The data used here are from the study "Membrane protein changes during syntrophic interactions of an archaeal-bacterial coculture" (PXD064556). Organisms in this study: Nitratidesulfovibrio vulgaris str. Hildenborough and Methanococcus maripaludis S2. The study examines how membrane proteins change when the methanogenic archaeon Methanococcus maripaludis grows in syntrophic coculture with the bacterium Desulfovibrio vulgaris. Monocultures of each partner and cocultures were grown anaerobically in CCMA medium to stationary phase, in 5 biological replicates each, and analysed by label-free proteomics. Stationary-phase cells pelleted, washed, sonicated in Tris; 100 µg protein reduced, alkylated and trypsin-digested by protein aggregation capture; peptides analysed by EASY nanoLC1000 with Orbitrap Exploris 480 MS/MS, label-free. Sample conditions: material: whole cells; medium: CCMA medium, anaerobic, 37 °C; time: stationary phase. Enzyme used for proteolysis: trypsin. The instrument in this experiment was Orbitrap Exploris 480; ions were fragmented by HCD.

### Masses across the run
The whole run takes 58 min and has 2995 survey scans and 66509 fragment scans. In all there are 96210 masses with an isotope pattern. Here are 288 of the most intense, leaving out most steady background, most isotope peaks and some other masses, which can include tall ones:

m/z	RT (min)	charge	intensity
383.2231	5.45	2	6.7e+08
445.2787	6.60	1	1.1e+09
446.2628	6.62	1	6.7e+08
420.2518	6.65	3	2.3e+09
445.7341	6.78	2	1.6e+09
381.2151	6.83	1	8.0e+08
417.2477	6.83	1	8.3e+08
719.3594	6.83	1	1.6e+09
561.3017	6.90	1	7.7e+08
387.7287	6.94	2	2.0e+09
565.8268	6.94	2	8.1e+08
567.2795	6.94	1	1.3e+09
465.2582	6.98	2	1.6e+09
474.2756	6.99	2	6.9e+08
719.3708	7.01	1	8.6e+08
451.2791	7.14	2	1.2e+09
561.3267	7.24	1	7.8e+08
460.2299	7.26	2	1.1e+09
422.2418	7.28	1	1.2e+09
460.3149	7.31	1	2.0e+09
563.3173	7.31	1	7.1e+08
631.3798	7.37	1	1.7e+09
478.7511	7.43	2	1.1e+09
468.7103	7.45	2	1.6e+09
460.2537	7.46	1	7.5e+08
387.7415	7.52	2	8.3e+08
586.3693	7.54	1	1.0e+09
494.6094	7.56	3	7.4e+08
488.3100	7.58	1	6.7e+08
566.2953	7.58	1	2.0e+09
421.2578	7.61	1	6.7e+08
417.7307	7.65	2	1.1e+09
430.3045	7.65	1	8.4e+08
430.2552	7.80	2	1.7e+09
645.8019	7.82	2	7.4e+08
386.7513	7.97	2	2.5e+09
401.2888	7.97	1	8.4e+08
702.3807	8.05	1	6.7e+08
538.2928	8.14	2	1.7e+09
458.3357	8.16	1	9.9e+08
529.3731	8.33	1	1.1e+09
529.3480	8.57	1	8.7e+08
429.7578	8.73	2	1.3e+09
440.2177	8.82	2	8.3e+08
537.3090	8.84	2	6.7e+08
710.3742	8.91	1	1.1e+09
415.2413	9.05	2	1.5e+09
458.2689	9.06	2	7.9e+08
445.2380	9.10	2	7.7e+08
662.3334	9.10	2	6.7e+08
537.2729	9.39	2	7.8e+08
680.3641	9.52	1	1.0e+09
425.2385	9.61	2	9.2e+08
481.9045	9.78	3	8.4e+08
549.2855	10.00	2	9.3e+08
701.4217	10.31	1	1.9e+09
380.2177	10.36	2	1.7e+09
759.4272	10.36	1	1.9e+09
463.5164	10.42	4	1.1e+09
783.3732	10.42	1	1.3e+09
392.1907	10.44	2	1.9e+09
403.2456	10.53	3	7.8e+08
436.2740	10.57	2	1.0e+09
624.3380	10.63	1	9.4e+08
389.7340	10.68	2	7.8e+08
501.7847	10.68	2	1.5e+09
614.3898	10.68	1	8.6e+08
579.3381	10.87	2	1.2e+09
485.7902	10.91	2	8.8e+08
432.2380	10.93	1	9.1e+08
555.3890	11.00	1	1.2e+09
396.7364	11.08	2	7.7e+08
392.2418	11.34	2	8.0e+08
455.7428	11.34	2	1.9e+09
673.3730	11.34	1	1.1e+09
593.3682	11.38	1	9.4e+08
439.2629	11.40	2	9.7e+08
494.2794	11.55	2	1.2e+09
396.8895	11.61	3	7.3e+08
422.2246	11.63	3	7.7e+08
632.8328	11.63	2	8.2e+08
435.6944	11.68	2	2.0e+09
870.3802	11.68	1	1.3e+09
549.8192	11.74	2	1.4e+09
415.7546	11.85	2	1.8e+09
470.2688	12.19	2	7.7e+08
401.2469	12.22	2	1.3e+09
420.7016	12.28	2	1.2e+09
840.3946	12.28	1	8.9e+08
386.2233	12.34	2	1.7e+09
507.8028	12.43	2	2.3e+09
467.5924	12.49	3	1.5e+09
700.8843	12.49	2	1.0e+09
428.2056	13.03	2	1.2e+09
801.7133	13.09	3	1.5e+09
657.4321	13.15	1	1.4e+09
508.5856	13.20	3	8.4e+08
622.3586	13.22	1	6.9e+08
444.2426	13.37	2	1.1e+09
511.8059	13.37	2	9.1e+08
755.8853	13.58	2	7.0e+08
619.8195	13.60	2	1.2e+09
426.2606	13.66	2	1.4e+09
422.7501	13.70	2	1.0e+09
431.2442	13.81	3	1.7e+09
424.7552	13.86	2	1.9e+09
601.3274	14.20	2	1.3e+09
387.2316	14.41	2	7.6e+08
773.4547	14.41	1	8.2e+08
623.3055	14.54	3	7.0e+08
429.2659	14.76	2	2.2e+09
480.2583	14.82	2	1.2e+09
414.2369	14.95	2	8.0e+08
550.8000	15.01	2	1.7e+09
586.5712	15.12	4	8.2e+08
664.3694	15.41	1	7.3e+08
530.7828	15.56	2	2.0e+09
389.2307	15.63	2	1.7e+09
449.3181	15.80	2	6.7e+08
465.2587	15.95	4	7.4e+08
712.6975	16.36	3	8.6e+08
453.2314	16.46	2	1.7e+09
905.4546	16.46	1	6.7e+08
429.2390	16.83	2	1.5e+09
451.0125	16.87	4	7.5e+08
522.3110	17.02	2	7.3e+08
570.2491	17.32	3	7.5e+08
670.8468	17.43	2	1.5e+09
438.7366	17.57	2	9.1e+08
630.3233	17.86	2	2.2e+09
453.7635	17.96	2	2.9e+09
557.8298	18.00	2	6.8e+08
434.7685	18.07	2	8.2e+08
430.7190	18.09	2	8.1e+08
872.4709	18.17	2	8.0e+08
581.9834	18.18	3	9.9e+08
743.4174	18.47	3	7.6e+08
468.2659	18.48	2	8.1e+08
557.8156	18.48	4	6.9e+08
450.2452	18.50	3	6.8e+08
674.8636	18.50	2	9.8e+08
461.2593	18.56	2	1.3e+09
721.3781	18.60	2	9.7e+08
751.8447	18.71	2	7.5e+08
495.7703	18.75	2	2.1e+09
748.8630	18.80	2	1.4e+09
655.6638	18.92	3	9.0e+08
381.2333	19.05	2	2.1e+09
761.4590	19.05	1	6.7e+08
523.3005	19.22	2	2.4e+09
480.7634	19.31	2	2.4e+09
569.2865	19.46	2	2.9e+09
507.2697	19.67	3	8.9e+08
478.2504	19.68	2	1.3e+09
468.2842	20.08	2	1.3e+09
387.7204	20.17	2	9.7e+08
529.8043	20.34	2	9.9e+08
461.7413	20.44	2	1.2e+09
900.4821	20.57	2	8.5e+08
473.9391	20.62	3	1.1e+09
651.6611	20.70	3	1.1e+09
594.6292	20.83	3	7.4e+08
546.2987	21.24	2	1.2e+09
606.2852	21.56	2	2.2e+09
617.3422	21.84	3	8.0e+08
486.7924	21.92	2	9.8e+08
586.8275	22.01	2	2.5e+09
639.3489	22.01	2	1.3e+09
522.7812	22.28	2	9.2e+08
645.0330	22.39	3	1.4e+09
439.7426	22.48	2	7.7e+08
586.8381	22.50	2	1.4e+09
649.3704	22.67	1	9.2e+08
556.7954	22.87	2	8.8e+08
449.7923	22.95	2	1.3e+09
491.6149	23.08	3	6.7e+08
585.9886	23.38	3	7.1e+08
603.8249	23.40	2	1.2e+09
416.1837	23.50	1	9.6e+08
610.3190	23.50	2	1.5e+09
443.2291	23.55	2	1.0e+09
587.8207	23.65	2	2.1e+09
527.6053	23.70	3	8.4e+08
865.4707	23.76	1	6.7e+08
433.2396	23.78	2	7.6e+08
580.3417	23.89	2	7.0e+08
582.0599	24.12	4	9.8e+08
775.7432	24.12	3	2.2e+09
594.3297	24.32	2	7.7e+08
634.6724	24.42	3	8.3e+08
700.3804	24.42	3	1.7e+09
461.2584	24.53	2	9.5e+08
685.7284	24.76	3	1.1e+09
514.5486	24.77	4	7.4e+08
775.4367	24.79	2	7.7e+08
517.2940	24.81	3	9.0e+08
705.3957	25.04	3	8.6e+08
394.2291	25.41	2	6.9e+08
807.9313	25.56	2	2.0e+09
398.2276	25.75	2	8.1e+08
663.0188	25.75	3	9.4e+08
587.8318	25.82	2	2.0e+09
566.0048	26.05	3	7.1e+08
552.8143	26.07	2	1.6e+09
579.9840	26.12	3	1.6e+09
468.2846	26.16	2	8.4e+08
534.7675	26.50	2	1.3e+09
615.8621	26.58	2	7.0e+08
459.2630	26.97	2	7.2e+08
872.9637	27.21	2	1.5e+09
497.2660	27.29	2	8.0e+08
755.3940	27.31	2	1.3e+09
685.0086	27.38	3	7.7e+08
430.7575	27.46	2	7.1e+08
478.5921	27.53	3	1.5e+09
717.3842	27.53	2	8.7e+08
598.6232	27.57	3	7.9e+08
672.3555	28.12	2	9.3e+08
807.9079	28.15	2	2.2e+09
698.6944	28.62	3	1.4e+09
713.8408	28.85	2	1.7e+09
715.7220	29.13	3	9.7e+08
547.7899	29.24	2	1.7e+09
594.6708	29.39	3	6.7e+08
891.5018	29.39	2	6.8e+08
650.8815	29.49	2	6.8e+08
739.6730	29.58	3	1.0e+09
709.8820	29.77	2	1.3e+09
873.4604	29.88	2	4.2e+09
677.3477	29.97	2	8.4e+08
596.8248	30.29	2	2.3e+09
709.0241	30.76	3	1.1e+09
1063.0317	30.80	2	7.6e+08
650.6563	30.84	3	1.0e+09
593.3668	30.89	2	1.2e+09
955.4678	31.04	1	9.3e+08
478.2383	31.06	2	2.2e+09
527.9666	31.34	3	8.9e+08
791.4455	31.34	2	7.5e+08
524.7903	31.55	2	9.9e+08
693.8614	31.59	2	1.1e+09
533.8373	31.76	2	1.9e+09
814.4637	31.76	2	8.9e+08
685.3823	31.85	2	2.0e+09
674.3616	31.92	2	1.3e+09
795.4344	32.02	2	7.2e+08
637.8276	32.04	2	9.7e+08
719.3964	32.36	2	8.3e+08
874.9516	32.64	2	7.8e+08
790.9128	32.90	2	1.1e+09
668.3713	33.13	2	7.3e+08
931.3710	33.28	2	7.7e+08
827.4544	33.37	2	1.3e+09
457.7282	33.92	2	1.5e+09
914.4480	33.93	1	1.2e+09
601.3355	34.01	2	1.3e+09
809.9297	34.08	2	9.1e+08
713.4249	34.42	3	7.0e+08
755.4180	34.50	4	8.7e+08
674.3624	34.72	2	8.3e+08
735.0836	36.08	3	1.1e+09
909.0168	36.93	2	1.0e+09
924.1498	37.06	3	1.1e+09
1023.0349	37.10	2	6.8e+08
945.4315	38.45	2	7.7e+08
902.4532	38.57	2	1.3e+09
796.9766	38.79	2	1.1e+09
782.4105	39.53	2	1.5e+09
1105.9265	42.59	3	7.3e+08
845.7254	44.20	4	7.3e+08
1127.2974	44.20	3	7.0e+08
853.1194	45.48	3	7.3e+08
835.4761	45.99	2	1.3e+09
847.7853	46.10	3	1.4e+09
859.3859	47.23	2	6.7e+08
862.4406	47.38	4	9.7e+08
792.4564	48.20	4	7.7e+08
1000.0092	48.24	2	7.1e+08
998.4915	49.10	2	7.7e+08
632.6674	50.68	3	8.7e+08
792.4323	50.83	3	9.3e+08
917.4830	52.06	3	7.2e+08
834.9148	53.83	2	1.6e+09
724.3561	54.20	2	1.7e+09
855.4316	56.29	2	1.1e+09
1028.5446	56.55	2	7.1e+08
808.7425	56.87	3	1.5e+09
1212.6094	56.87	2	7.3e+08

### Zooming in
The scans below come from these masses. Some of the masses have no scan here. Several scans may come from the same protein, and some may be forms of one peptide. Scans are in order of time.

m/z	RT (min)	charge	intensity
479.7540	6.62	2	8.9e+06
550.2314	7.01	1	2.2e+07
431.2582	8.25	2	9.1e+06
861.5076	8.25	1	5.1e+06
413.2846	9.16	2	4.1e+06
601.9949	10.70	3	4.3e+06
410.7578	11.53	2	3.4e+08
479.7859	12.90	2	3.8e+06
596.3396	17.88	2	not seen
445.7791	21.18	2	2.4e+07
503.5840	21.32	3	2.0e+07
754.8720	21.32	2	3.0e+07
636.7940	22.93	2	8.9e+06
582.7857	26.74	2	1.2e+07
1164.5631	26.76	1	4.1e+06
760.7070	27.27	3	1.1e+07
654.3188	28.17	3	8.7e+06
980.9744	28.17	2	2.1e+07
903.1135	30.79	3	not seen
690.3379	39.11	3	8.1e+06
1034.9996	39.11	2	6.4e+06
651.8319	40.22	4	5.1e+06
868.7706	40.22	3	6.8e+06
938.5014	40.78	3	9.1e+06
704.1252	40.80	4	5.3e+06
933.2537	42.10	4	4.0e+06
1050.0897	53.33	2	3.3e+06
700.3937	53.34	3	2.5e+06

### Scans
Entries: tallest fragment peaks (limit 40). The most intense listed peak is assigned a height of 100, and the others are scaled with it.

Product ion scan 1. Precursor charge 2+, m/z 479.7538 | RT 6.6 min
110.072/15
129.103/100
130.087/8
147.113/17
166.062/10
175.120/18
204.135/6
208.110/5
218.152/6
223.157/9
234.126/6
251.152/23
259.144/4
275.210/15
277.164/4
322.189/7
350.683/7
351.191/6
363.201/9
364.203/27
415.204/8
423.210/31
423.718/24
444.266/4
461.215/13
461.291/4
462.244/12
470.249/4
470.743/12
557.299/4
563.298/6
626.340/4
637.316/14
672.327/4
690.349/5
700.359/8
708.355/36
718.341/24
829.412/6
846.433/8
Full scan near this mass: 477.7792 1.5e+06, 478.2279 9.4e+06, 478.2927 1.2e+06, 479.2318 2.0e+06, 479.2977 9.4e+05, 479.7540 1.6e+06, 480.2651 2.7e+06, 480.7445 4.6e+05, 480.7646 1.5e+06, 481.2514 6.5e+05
Sequence: LHASSGTTGK
Probability correct: 50%
Lower-ranked matches: IHASSGTTGK - 50%
I/L variants: identical fragment masses.
Ion assignments (top candidate):
147.113	y(1)+
204.135	y(2)+
637.316	y(7)+
708.355	y(8)+
423.210	y(9)++
251.152	b(2)+
322.189	b(3)+
129.103	y(1)-H2O+
130.087	y(1)-NH3+
690.349	y(8)-H2O+
223.157	a(2)+
470.743	precursor-H2O++
110.072	Imm-H

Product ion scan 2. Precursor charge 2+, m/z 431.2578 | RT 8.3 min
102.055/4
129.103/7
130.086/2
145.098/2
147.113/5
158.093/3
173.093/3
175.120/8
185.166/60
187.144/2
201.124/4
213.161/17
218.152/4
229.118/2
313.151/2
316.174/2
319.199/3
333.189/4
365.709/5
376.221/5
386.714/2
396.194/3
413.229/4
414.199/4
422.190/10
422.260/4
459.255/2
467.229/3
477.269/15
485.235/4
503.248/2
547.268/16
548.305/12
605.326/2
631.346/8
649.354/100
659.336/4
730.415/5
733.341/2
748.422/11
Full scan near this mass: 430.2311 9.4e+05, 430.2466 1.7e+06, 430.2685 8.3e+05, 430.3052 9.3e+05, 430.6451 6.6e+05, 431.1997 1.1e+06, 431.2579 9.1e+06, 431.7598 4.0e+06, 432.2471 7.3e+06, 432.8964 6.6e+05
Sequence: LVTATGTAK
Probability correct: 99%
Ion assignments:
147.113	y(1)+
218.152	y(2)+
319.199	y(3)+
376.221	y(4)+
477.269	y(5)+
548.305	y(6)+
649.354	y(7)+
748.422	y(8)+
213.161	b(2)+
129.103	y(1)-H2O+
130.086	y(1)-NH3+
201.124	y(2)-NH3+
459.255	y(5)-H2O+
631.346	y(7)-H2O+
316.174	y(7)-H2O++
730.415	y(8)-H2O+
365.709	y(8)-H2O++
185.166	a(2)+
145.098	internal TA-CO
173.093	internal TA

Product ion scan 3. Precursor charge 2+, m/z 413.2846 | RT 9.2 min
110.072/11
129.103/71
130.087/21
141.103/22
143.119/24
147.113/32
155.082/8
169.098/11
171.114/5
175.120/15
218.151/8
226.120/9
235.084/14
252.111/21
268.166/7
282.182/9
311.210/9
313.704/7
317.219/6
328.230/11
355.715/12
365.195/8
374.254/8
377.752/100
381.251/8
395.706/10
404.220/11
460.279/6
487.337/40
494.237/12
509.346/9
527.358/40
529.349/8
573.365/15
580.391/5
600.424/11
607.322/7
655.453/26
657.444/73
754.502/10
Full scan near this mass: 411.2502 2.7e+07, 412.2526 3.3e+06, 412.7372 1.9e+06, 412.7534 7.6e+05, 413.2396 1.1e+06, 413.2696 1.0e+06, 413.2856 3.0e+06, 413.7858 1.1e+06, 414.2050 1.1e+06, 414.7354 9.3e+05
Sequence: AVKPIAVK
Probability correct: 99%
Ion assignments:
147.113	y(1)+
317.219	y(3)+
527.358	y(5)+
655.453	y(6)+
328.230	y(6)++
171.114	b(2)+
509.346	b(5)+
129.103	y(1)-H2O+
130.087	y(1)-NH3+
282.182	b(3)-NH3+
143.119	a(2)+
381.251	internal PIAV

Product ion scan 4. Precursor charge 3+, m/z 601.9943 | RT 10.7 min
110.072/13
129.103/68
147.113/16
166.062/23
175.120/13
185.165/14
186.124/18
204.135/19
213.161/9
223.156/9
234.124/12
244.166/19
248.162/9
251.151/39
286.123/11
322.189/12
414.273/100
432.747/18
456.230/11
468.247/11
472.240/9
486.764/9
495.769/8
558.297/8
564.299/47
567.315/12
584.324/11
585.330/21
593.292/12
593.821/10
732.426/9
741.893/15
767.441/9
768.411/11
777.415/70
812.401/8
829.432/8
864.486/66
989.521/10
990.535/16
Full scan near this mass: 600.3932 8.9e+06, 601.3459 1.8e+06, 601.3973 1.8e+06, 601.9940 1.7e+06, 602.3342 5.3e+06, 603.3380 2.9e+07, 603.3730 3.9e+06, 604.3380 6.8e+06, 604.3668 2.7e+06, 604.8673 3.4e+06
Sequence: IHASSGTTGKPTVVGYTK
Probability correct: 99%
Ion assignments:
147.113	y(1)+
248.162	y(2)+
468.247	y(4)+
567.315	y(5)+
767.441	y(7)+
864.486	y(8)+
432.747	y(8)++
741.893	y(15)++
777.415	y(16)++
564.299	y(17)+++
251.151	b(2)+
322.189	b(3)+
812.401	b(9)+
829.432	b(17)++
129.103	y(1)-H2O+
768.411	y(16)-H2O++
223.156	a(2)+
186.124	internal GK
110.072	Imm-H

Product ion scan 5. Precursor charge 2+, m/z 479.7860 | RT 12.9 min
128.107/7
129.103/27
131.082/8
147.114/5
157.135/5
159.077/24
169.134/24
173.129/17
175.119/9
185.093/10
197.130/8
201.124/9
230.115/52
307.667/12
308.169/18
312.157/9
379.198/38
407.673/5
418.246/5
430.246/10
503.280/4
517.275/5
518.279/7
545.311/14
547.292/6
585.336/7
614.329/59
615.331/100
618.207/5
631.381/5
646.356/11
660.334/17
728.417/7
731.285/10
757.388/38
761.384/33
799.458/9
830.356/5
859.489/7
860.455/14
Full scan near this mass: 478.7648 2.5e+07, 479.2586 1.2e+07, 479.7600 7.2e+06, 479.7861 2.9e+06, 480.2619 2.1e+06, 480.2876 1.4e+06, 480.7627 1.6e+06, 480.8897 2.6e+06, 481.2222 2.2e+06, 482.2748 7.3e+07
Sequence: VDLKIENK
Probability correct: 90%
Ion assignments:
147.114	y(1)+
503.280	y(4)+
631.381	y(5)+
859.489	y(7)+
430.246	y(7)++
129.103	y(1)-H2O+

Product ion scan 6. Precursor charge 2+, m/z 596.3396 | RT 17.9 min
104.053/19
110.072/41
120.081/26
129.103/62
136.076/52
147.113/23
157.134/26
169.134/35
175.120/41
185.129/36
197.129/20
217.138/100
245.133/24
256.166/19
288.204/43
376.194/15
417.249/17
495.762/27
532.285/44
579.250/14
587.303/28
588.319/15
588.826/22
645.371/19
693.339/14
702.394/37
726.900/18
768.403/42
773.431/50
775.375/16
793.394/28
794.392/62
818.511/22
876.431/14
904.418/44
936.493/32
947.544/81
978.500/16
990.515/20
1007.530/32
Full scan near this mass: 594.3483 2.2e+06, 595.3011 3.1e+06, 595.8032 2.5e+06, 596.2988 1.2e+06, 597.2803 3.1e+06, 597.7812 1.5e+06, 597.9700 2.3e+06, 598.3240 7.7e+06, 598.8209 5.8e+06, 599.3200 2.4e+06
Sequence: MIEETLISKK
Probability correct: 90%
Ion assignments:
147.113	y(1)+
818.511	y(7)+
947.544	y(8)+
245.133	b(2)+
129.103	y(1)-H2O+
217.138	a(2)+
104.053	Imm-M

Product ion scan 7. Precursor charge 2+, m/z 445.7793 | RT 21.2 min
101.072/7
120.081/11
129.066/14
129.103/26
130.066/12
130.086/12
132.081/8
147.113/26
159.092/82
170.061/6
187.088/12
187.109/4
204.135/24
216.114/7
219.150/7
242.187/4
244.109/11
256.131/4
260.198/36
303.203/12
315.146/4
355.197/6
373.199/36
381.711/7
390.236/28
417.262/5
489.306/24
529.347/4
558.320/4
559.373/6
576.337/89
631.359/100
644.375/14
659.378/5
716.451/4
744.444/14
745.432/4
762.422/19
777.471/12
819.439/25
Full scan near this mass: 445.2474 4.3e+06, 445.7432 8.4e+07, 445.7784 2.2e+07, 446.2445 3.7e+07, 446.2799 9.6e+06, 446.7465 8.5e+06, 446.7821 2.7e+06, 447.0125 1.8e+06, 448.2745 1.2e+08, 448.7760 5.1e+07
Sequence: IFRVDLK
Probability correct: 40%
Lower-ranked matches: IFRVDIK - 15%; none of these - 45%
I/L variants: identical fragment masses.
Ion assignments (top candidate):
147.113	y(1)+
260.198	y(2)+
777.471	y(6)+
417.262	b(3)+
631.359	b(5)+
744.444	b(6)+
129.103	y(1)-H2O+
130.086	y(1)-NH3+
242.187	y(2)-H2O+
716.451	a(6)+
120.081	Imm-F

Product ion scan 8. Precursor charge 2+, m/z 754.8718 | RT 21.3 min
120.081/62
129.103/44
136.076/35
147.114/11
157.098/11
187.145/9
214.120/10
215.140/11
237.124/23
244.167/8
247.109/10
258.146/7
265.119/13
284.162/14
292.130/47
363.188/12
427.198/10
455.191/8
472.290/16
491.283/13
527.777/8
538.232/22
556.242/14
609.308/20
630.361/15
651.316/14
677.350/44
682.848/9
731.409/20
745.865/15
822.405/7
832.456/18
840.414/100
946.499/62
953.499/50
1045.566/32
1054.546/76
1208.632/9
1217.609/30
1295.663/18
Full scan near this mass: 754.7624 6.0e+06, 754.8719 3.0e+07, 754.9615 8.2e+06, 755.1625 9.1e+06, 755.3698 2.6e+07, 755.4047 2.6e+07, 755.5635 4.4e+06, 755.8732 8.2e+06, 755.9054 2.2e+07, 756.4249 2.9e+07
Sequence: SGFYTIYGEKSEK
Probability correct: 99%
Ion assignments:
147.114	y(1)+
363.188	y(3)+
491.283	y(4)+
677.350	y(6)+
840.414	y(7)+
953.499	y(8)+
1054.546	y(9)+
527.777	y(9)++
1217.609	y(10)+
609.308	y(10)++
682.848	y(11)++
292.130	b(3)+
455.191	b(4)+
556.242	b(5)+
129.103	y(1)-H2O+
258.146	y(2)-H2O+
822.405	y(7)-H2O+
538.232	b(5)-H2O+
651.316	b(6)-H2O+
427.198	a(4)+
745.865	precursor-H2O++
237.124	internal YT-CO
247.109	internal YT-H2O
265.119	internal YT
120.081	Imm-F
136.076	Imm-Y
Likely also present: ITSYVNTTSAPSIR, 2+, precursor 755.41. Ions: b(2)+ 215.140, y(4)+ 472.290, y(6)+ 630.361, y(7)+ 731.409, y(8)+ 832.456, y(9)+ 946.499, y(10)+ 1045.566, y(11)+ 1208.632, y(12)+ 1295.663

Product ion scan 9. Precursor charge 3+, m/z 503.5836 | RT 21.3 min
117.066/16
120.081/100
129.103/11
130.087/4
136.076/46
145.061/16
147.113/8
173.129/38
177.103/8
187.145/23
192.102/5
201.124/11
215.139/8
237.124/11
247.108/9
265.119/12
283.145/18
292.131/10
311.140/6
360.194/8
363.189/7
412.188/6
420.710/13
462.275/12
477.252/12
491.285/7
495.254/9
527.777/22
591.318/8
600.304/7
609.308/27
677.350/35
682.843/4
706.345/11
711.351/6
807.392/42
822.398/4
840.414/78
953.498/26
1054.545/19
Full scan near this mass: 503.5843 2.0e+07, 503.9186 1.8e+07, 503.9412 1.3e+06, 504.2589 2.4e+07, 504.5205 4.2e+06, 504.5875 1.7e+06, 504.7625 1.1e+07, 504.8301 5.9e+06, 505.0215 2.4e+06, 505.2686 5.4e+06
The same neutral mass as scan 8, at another charge and at about the same time. The peaks in common include scan 8's y(4)+, y(6)+, y(7)+, y(8)+, y(9)+, y(9)++, y(10)++ and y(11)++.
Sequence: SGFYTIYGEKSEK
Probability correct: 99%
Ion assignments:
147.113	y(1)+
363.189	y(3)+
491.285	y(4)+
677.350	y(6)+
840.414	y(7)+
420.710	y(7)++
953.498	y(8)+
477.252	y(8)++
1054.545	y(9)+
527.777	y(9)++
609.308	y(10)++
682.843	y(11)++
711.351	y(12)++
145.061	b(2)+
292.131	b(3)+
129.103	y(1)-H2O+
130.087	y(1)-NH3+
822.398	y(7)-H2O+
600.304	y(10)-H2O++
117.066	a(2)+
187.145	internal TI-CO
215.139	internal TI
237.124	internal YT-CO
247.108	internal YT-H2O
265.119	internal YT
283.145	internal FY-CO
311.140	internal FY
412.188	internal FYT
120.081	Imm-F
136.076	Imm-Y
Likely also present: SLTDEPFAK, 2+, precursor 504.26. Ions: b(2)+ 201.124, y(4)+ 462.275, y(5)+ 591.318, y(6)+ 706.345, y(7)+ 807.392

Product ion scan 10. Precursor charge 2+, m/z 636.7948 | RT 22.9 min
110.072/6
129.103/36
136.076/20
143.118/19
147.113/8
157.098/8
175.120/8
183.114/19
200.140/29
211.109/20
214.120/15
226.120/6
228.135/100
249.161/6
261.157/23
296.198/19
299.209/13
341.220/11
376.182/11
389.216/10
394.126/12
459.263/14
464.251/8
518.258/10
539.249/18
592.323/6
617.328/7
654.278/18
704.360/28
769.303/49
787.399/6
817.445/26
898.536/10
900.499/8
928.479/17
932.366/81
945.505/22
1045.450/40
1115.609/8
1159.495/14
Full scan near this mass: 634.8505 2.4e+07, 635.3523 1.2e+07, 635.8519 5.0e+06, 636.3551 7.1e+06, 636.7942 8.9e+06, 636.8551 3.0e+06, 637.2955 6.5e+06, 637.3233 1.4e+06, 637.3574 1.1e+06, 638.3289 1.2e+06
Sequence: LNIYDDYDNK
Probability correct: 99%
Ion assignments:
147.113	y(1)+
261.157	y(2)+
376.182	y(3)+
539.249	y(4)+
654.278	y(5)+
769.303	y(6)+
932.366	y(7)+
1045.450	y(8)+
1159.495	y(9)+
228.135	b(2)+
341.220	b(3)+
129.103	y(1)-H2O+
211.109	b(2)-NH3+
200.140	a(2)+
394.126	internal YDD
136.076	Imm-Y
Likely also present: GVGIQLSVENQK, 2+, precursor 636.36. Ions: b(2)+ 157.098, b(3)+ 214.120, y(3)+ 389.216, y(4)+ 518.258, y(5)+ 617.328, y(6)+ 704.360, y(7)+ 817.445, y(8)+ 945.505, y(10)+ 1115.609

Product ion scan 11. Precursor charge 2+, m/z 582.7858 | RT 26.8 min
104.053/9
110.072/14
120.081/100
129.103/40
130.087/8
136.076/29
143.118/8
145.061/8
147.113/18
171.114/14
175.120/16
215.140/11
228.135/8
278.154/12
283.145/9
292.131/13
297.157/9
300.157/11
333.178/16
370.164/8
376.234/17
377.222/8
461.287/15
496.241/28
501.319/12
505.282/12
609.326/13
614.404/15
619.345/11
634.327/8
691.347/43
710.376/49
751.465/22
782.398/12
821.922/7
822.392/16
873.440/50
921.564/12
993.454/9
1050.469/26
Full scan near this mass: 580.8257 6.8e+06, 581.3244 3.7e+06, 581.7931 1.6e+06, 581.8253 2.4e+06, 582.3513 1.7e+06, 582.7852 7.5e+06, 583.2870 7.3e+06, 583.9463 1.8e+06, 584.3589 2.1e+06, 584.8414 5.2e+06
Relative to scan 9, the neutral mass is about 344.17 Da lighter. Recurring here: scan 9's b(2)+, b(3)+ and y(1)+. Shifted by that mass: that scan's y(6)+ to 333.178 (y(3)+ here), y(7)+ to 496.241 (y(4)+ here), y(8)+ to 609.326 (y(5)+ here), y(9)+ to 710.376 (y(6)+ here).
Sequence: SGFYTIYGEK
Probability correct: 99%
Ion assignments:
147.113	y(1)+
333.178	y(3)+
496.241	y(4)+
609.326	y(5)+
710.376	y(6)+
873.440	y(7)+
145.061	b(2)+
292.131	b(3)+
129.103	y(1)-H2O+
130.087	y(1)-NH3+
215.140	internal TI
120.081	Imm-F
136.076	Imm-Y

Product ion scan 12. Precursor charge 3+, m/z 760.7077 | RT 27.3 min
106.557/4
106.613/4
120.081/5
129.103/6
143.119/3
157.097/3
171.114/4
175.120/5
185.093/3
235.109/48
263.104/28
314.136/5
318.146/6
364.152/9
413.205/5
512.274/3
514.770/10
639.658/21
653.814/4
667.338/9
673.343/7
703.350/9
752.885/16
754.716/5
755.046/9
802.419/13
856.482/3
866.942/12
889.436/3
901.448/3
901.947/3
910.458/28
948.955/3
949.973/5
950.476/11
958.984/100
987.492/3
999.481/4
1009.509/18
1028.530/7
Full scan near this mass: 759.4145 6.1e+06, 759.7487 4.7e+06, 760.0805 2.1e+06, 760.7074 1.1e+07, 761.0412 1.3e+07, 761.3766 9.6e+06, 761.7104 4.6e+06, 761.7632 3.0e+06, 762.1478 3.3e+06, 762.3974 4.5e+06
Sequence: DFTPSEVVVYDKYENRYR
Probability correct: 99%
Ion assignments:
175.120	y(1)+
1028.530	y(7)+
514.770	y(7)++
653.814	y(9)++
703.350	y(10)++
752.885	y(11)++
802.419	y(12)++
866.942	y(13)++
910.458	y(14)++
958.984	y(15)++
639.658	y(15)+++
1009.509	y(16)++
673.343	y(16)+++
263.104	b(2)+
364.152	b(3)+
901.448	y(14)-H2O++
901.947	y(14)-NH3++
949.973	y(15)-H2O++
950.476	y(15)-NH3++
235.109	a(2)+
157.097	internal PS-CO
185.093	internal PS
314.136	internal PSE
413.205	internal PSEV
512.274	internal PSEVV
120.081	Imm-F

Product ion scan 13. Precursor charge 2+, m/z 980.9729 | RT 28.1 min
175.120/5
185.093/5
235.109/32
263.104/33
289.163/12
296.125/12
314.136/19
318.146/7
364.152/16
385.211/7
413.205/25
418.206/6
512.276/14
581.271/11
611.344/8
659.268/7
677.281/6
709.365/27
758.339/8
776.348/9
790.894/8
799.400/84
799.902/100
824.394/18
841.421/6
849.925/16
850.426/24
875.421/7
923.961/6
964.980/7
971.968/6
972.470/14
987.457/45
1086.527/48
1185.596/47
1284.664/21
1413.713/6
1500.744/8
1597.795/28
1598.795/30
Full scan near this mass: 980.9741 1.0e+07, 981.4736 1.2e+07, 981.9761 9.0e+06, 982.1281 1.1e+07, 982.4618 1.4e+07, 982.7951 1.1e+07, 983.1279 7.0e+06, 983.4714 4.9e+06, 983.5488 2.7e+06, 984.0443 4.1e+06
Compared with scan 12, this peptide measures about 319.17 Da lighter. The peaks in common include scan 12's b(2)+, b(3)+ and y(1)+. Moved by the same mass, divided by the ion's charge: that scan's y(7)+ to 709.365 (y(5)+ here), y(15)++ to 799.400 (y(13)++ here), y(16)++ to 849.925 (y(14)++ here).
Sequence: DFTPSEVVVYDKYENR
Probability correct: 99%
Ion assignments:
175.120	y(1)+
289.163	y(2)+
418.206	y(3)+
581.271	y(4)+
709.365	y(5)+
824.394	y(6)+
987.457	y(7)+
1086.527	y(8)+
1185.596	y(9)+
1284.664	y(10)+
1413.713	y(11)+
1500.744	y(12)+
1597.795	y(13)+
799.400	y(13)++
849.925	y(14)++
263.104	b(2)+
364.152	b(3)+
677.281	b(6)+
776.348	b(7)+
875.421	b(8)+
790.894	y(13)-NH3++
659.268	b(6)-H2O+
758.339	b(7)-H2O+
235.109	a(2)+
971.968	precursor-H2O++
185.093	internal PS
296.125	internal PSE-H2O
314.136	internal PSE
413.205	internal PSEV
512.276	internal PSEVV
611.344	internal PSEVVV
799.902	y(13)++ isotope
850.426	y(14)++ isotope
1598.795	y(13)+ isotope

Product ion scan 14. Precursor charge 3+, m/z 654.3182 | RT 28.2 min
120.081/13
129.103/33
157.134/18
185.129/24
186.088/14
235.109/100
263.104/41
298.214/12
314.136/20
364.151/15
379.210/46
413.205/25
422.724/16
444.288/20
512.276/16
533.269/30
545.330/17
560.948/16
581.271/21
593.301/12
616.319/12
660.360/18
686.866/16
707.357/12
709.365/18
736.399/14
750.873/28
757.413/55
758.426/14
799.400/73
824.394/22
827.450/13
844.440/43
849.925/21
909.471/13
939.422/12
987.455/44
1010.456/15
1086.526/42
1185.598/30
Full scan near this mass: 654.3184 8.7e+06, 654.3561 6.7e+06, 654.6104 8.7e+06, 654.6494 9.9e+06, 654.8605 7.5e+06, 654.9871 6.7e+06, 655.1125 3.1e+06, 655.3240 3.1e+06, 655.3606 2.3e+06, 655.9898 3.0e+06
The same neutral mass as scan 13, at another charge and at about the same time. The peaks in common include that scan's y(4)+, y(5)+, y(6)+, y(7)+, y(8)+, y(9)+, y(13)++ and y(14)++.
Sequence: DFTPSEVVVYDKYENR
Probability correct: 99%
Ion assignments:
581.271	y(4)+
709.365	y(5)+
824.394	y(6)+
987.455	y(7)+
1086.526	y(8)+
1185.598	y(9)+
593.301	y(9)++
707.357	y(11)++
750.873	y(12)++
799.400	y(13)++
533.269	y(13)+++
849.925	y(14)++
263.104	b(2)+
364.151	b(3)+
235.109	a(2)+
298.214	internal VVV
314.136	internal PSE
413.205	internal PSEV
512.276	internal PSEVV
120.081	Imm-F
Likely also present: MKEQVIDIATKDVVTVSPDTPISK, 4+, precursor 654.36. Ions: y(5)+ 545.330, b(5)+ 616.319, y(6)+ 660.360, y(7)+ 757.413, y(8)+ 844.440

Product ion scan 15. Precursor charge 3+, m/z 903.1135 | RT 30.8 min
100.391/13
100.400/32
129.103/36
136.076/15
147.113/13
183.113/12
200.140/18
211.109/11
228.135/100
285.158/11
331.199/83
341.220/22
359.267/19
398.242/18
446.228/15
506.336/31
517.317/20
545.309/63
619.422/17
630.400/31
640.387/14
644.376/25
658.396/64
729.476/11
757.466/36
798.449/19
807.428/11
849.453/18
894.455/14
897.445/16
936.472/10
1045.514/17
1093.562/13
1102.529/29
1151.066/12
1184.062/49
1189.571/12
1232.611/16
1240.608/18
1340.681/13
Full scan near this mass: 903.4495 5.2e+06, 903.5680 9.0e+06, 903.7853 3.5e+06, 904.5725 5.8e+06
Against scan 10, the neutral mass is about 1434.74 Da heavier. Shared peaks include scan 10's b(2)+, b(3)+ and y(1)+.
Sequence: LNIYDDYDNKIFEKEYVVDPSK
Probability correct: 90%
Ion assignments:
147.113	y(1)+
331.199	y(3)+
446.228	y(4)+
807.428	y(7)+
936.472	y(8)+
1340.681	y(11)+
1102.529	y(18)++
1184.062	y(19)++
1240.608	y(20)++
228.135	b(2)+
341.220	b(3)+
129.103	y(1)-H2O+
211.109	b(2)-NH3+
200.140	a(2)+
897.445	precursor-NH3+++
136.076	Imm-Y

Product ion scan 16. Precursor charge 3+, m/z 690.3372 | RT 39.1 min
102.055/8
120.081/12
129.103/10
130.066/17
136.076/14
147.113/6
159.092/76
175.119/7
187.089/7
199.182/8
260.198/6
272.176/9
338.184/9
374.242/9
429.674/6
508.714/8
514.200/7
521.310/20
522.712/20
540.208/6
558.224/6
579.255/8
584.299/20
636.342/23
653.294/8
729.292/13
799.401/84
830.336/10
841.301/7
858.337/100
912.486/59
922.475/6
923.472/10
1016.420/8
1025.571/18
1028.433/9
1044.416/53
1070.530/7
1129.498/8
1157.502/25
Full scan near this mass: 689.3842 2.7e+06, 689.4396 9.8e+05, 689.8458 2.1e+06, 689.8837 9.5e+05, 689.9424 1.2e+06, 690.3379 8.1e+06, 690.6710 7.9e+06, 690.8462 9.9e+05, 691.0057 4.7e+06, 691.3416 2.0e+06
Sequence: NGRDDNGEWLIYDFNLK
Probability correct: 99%
Ion assignments:
147.113	y(1)+
260.198	y(2)+
374.242	y(3)+
521.310	y(4)+
636.342	y(5)+
799.401	y(6)+
912.486	y(7)+
1025.571	y(8)+
558.224	b(5)+
729.292	b(7)+
858.337	b(8)+
429.674	b(8)++
1044.416	b(9)+
522.712	b(9)++
1157.502	b(10)+
579.255	b(10)++
129.103	y(1)-H2O+
514.200	b(9)-NH3++
1016.420	a(9)+
540.208	internal YDFN
102.055	Imm-E
120.081	Imm-F
136.076	Imm-Y
159.092	Imm-W

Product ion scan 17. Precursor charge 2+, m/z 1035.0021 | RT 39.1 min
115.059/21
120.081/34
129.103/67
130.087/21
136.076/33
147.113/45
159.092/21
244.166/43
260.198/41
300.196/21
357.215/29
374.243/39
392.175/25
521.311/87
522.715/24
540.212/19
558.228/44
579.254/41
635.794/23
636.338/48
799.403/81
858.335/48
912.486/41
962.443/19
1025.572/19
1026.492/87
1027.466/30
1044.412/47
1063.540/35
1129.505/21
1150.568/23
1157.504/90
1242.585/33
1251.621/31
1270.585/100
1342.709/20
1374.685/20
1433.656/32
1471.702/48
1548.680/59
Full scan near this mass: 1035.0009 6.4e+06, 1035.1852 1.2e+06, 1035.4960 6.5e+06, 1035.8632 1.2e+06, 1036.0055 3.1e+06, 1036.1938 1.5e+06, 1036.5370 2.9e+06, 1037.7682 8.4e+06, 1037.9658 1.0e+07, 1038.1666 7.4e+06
The same neutral mass as scan 16, at another charge and at about the same time. Recurring here: that scan's y(1)+, y(2)+, y(3)+, y(4)+, y(5)+, y(6)+, y(7)+ and y(8)+.
Sequence: NGRDDNGEWLIYDFNLK
Probability correct: 99%
Ion assignments:
147.113	y(1)+
260.198	y(2)+
374.243	y(3)+
521.311	y(4)+
636.338	y(5)+
799.403	y(6)+
912.486	y(7)+
1025.572	y(8)+
558.228	b(5)+
858.335	b(8)+
1044.412	b(9)+
522.715	b(9)++
1157.504	b(10)+
579.254	b(10)++
1270.585	b(11)+
635.794	b(11)++
1433.656	b(12)+
1548.680	b(13)+
129.103	y(1)-H2O+
130.087	y(1)-NH3+
357.215	y(3)-NH3+
1129.505	a(10)+
1242.585	a(11)+
540.212	internal YDFN
120.081	Imm-F
136.076	Imm-Y
159.092	Imm-W
Likely also present: SLVLSVGYTSPAYAAAASWR, 2+, precursor 1035.55. Ions: b(3)+ 300.196, y(10)+ 1063.540, y(11)+ 1150.568, y(12)+ 1251.621, y(14)+ 1471.702

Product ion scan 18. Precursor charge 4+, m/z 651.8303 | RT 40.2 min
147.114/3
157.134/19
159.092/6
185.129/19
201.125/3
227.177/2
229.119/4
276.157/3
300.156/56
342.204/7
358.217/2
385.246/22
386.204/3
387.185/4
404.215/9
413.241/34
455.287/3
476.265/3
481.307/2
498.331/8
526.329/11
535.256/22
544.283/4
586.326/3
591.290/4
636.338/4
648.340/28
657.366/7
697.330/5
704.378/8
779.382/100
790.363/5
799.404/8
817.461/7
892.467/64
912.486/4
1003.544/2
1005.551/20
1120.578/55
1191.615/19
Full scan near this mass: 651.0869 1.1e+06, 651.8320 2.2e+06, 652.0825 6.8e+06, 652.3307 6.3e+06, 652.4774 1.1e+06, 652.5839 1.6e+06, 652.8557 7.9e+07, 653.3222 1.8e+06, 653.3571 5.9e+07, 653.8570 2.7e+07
Compared with scan 16, this peptide measures about 535.30 Da heavier. The peaks in common include scan 16's y(1)+, y(5)+, y(6)+ and y(7)+. Moved by the same mass, divided by the ion's charge: scan 16's b(8)++ to 697.330 (b(12)++ here), b(9)++ to 790.363 (b(13)++ here).
Sequence: LFFKNGRDDNGEWLIYDFNLK
Probability correct: 90%
Ion assignments:
147.114	y(1)+
636.338	y(5)+
799.404	y(6)+
912.486	y(7)+
697.330	b(12)++
790.363	b(13)++
159.092	Imm-W

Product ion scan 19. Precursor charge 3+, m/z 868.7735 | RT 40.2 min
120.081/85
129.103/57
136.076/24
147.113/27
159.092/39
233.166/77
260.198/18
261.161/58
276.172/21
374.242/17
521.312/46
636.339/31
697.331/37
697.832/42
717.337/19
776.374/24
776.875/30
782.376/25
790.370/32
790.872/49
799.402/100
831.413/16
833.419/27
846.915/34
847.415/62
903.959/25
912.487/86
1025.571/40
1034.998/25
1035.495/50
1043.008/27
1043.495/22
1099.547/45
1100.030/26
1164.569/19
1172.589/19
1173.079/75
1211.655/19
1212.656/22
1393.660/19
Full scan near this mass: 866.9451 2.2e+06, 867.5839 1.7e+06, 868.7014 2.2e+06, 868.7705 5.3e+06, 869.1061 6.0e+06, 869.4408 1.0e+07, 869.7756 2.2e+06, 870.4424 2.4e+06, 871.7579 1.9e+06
Same neutral mass as scan 18, at another charge and at about the same time. The peaks in common include that scan's b(12)++, b(13)++, y(1)+, y(5)+, y(6)+ and y(7)+.
Sequence: LFFKNGRDDNGEWLIYDFNLK
Probability correct: 99%
Ion assignments:
147.113	y(1)+
260.198	y(2)+
374.242	y(3)+
521.312	y(4)+
636.339	y(5)+
799.402	y(6)+
912.487	y(7)+
1025.571	y(8)+
1211.655	y(9)+
1034.998	y(17)++
261.161	b(2)+
1393.660	b(12)+
697.331	b(12)++
790.370	b(13)++
846.915	b(14)++
129.103	y(1)-H2O+
782.376	y(6)-NH3+
233.166	a(2)+
276.172	internal FK
120.081	Imm-F
136.076	Imm-Y
159.092	Imm-W
697.832	b(12)++ isotope
790.872	b(13)++ isotope
847.415	b(14)++ isotope
1035.495	y(17)++ isotope
1212.656	y(9)+ isotope

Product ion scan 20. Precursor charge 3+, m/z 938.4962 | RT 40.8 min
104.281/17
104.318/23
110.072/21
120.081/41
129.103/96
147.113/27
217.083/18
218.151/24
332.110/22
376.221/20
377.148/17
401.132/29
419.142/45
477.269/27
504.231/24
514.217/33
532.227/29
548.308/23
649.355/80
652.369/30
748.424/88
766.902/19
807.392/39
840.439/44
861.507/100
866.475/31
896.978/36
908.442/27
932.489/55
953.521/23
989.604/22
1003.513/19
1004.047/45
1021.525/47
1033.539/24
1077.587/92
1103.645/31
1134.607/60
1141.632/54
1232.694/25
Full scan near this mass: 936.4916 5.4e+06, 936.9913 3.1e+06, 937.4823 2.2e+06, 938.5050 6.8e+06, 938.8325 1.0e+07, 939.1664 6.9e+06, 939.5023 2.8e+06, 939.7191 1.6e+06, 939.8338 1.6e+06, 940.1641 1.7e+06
Relative to scan 2, the neutral mass is about 1951.97 Da heavier. Recurring here: that scan's y(1)+, y(2)+, y(4)+, y(5)+, y(6)+, y(7)+ and y(8)+.
Sequence: TDDSLKFTLIFNDAENKLVTATGTAK
Probability correct: 99%
Ion assignments:
147.113	y(1)+
218.151	y(2)+
376.221	y(4)+
477.269	y(5)+
548.308	y(6)+
649.355	y(7)+
748.424	y(8)+
861.507	y(9)+
989.604	y(10)+
1103.645	y(11)+
1232.694	y(12)+
652.369	y(13)++
766.902	y(15)++
840.439	y(16)++
896.978	y(17)++
953.521	y(18)++
1004.047	y(19)++
1077.587	y(20)++
1141.632	y(21)++
866.475	y(24)+++
217.083	b(2)+
332.110	b(3)+
419.142	b(4)+
532.227	b(5)+
807.392	b(7)+
908.442	b(8)+
1021.525	b(9)+
1134.607	b(10)+
1033.539	b(18)++
129.103	y(1)-H2O+
401.132	b(4)-H2O+
514.217	b(5)-H2O+
1003.513	b(9)-H2O+
504.231	a(5)+
932.489	precursor-H2O+++
377.148	internal FND
120.081	Imm-F

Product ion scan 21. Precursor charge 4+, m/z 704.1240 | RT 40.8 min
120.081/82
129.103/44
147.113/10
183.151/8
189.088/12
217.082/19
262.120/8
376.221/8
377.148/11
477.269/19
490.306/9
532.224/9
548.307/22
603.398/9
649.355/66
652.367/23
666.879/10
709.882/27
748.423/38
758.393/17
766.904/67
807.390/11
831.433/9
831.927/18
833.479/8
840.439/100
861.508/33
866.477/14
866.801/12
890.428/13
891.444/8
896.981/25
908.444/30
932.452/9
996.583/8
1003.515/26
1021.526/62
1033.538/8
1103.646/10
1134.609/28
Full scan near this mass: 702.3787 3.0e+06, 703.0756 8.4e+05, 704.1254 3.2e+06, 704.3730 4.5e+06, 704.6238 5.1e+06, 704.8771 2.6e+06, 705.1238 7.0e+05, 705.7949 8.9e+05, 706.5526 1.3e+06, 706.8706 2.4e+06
The same neutral mass as scan 20, in a different charge state and at about the same time. Recurring here: that scan's y(8)+, y(9)+, y(11)+, y(13)++, y(15)++, y(16)++, y(17)++ and y(24)+++.
Sequence: TDDSLKFTLIFNDAENKLVTATGTAK
Probability correct: 99%
Ion assignments:
147.113	y(1)+
376.221	y(4)+
477.269	y(5)+
548.307	y(6)+
649.355	y(7)+
748.423	y(8)+
861.508	y(9)+
1103.646	y(11)+
652.367	y(13)++
709.882	y(14)++
766.904	y(15)++
840.439	y(16)++
896.981	y(17)++
866.477	y(24)+++
217.082	b(2)+
532.224	b(5)+
807.390	b(7)+
908.444	b(8)+
1021.526	b(9)+
1134.609	b(10)+
1033.538	b(18)++
129.103	y(1)-H2O+
758.393	y(15)-NH3++
831.433	y(16)-H2O++
831.927	y(16)-NH3++
890.428	b(8)-H2O+
1003.515	b(9)-H2O+
189.088	a(2)+
262.120	internal FN
377.148	internal FND
490.306	internal LKFT
120.081	Imm-F

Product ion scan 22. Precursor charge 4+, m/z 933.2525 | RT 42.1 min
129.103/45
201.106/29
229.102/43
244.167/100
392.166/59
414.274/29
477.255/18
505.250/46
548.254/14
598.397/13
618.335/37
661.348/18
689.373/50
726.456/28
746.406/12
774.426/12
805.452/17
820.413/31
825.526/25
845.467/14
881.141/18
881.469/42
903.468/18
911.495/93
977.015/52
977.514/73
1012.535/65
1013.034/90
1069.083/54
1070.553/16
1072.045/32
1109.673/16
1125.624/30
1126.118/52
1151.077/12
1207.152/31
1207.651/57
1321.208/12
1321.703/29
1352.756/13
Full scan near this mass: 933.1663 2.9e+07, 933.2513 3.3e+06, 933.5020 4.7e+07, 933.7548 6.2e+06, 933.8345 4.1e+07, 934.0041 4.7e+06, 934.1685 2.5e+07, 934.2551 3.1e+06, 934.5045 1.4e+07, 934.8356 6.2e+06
Sequence: no peptide assigned
Some peaks fit a peptide that may have been co-isolated: GVPMYLLAMPDEKNEGNLVQAIGIPK, 3+, precursor 933.17. Ions: y(2)+ 244.167, y(4)+ 414.274, b(5)+ 548.254, y(6)+ 598.397, y(7)+ 726.456, b(7)+ 774.426, y(11)+ 1109.673, y(13)+ 1352.756

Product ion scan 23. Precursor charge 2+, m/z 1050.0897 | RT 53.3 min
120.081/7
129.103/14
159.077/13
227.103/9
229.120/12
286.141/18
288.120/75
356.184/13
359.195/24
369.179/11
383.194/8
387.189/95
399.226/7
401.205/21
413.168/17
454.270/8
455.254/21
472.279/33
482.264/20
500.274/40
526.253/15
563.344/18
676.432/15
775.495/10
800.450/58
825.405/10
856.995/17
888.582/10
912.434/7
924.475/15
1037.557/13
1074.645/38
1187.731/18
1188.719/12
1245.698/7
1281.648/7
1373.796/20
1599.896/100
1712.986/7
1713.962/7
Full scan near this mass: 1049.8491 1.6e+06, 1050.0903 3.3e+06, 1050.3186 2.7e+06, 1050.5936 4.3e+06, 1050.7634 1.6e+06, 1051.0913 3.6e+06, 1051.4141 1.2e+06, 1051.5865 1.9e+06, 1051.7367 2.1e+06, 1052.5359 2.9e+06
Sequence: TGEVLPEGEIGELVITTLTK
Probability correct: 99%
Ion assignments:
563.344	y(5)+
676.432	y(6)+
775.495	y(7)+
888.582	y(8)+
1074.645	y(10)+
1187.731	y(11)+
1373.796	y(13)+
1599.896	y(15)+
800.450	y(15)++
1712.986	y(16)+
856.995	y(16)++
159.077	b(2)+
288.120	b(3)+
387.189	b(4)+
500.274	b(5)+
912.434	b(9)+
129.103	y(1)-H2O+
369.179	b(4)-H2O+
482.264	b(5)-H2O+
359.195	a(4)+
472.279	a(5)+
227.103	internal PE
229.120	internal EV
286.141	internal GEV
399.226	internal GEVL
413.168	internal PEGE
526.253	internal PEGEI

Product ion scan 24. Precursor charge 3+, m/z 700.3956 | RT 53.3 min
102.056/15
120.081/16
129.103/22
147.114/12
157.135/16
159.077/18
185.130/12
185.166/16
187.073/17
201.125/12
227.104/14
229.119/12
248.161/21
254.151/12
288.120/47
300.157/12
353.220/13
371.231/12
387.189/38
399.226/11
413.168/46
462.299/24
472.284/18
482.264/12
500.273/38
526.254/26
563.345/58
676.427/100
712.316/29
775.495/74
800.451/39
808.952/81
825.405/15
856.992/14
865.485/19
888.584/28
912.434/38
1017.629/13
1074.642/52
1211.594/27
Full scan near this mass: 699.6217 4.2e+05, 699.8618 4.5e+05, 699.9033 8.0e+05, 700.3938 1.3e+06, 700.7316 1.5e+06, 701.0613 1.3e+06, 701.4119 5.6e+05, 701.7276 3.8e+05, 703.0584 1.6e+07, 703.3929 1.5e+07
Same neutral mass as scan 23, at another charge and at about the same time. The peaks in common include that scan's b(9)+, y(5)+, y(6)+, y(7)+, y(8)+, y(10)+, y(15)++ and y(16)++.
Sequence: TGEVLPEGEIGELVITTLTK
Probability correct: 99%
Ion assignments:
147.114	y(1)+
248.161	y(2)+
462.299	y(4)+
563.345	y(5)+
676.427	y(6)+
775.495	y(7)+
888.584	y(8)+
1017.629	y(9)+
1074.642	y(10)+
800.451	y(15)++
856.992	y(16)++
159.077	b(2)+
288.120	b(3)+
387.189	b(4)+
500.273	b(5)+
912.434	b(9)+
1211.594	b(12)+
129.103	y(1)-H2O+
482.264	b(5)-H2O+
187.073	internal GE
201.125	internal EV-CO
227.104	internal PE
229.119	internal EV
300.157	internal GEI
399.226	internal GEVL
413.168	internal PEGE
526.254	internal PEGEI
102.056	Imm-E

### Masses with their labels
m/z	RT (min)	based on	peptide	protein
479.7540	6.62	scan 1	LHASSGTTGK (I or L uncertain)	ftsA-2
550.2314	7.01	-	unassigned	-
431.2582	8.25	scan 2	LVTATGTAK	Conserved hypothetical archaeal protein (Q6M0C7)
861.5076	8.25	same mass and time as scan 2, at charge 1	LVTATGTAK	Conserved hypothetical archaeal protein (Q6M0C7)
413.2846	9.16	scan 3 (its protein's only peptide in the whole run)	AVKPIAVK	pyrD (rests on one peptide)
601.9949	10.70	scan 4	IHASSGTTGKPTVVGYTK	ftsA-2
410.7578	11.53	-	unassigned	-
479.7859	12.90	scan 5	VDLKIENK	Conserved hypothetical archaeal protein (Q6M0C7)
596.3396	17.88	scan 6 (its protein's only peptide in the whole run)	MIEETLISKK	Conserved hypothetical archaeal protein (Q6LWJ6) (rests on one peptide)
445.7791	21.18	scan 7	IFRVDLK (only a guess)	Conserved hypothetical archaeal protein (Q6M0C7), if the peptide is right
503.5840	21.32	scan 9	SGFYTIYGEKSEK	Conserved hypothetical archaeal protein (Q6M0C7)
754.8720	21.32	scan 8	SGFYTIYGEKSEK	Conserved hypothetical archaeal protein (Q6M0C7)
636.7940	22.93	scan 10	LNIYDDYDNK	Conserved hypothetical archaeal protein (Q6M0C7)
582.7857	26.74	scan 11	SGFYTIYGEK	Conserved hypothetical archaeal protein (Q6M0C7)
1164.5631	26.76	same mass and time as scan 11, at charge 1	SGFYTIYGEK	Conserved hypothetical archaeal protein (Q6M0C7)
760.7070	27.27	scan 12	DFTPSEVVVYDKYENRYR	Conserved hypothetical archaeal protein (Q6M0C7)
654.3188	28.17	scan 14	DFTPSEVVVYDKYENR	Conserved hypothetical archaeal protein (Q6M0C7)
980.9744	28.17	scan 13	DFTPSEVVVYDKYENR	Conserved hypothetical archaeal protein (Q6M0C7)
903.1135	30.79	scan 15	LNIYDDYDNKIFEKEYVVDPSK	Conserved hypothetical archaeal protein (Q6M0C7)
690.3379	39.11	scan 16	NGRDDNGEWLIYDFNLK	Conserved hypothetical archaeal protein (Q6M0C7)
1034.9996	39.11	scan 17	NGRDDNGEWLIYDFNLK	Conserved hypothetical archaeal protein (Q6M0C7)
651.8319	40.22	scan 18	LFFKNGRDDNGEWLIYDFNLK	Conserved hypothetical archaeal protein (Q6M0C7)
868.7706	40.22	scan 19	LFFKNGRDDNGEWLIYDFNLK	Conserved hypothetical archaeal protein (Q6M0C7)
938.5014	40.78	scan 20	TDDSLKFTLIFNDAENKLVTATGTAK	Conserved hypothetical archaeal protein (Q6M0C7)
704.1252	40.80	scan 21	TDDSLKFTLIFNDAENKLVTATGTAK	Conserved hypothetical archaeal protein (Q6M0C7)
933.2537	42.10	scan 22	unassigned	-
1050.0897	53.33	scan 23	TGEVLPEGEIGELVITTLTK	ftsA-2
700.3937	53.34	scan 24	TGEVLPEGEIGELVITTLTK	ftsA-2

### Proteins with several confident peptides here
- Scans 1, 4, 23 and 24: 3 peptides of Coenzyme F390 synthetase (ftsA-2, Q6M0V8, Methanococcus maripaludis). These scans cover residues 86-103 and 270-289 of its 433 residues.
- Scans 2, 5, 8, 9, 10, 11, 12, 13, 14, 15, 16, 17, 18, 19, 20 and 21: 11 peptides of Conserved hypothetical archaeal protein (MMP0344, Q6M0C7, Methanococcus maripaludis). These scans cover residues 57-104, 190-202, 206-213, 219-236 and 273-293 of its 293 residues. Scan 7 may belong here too.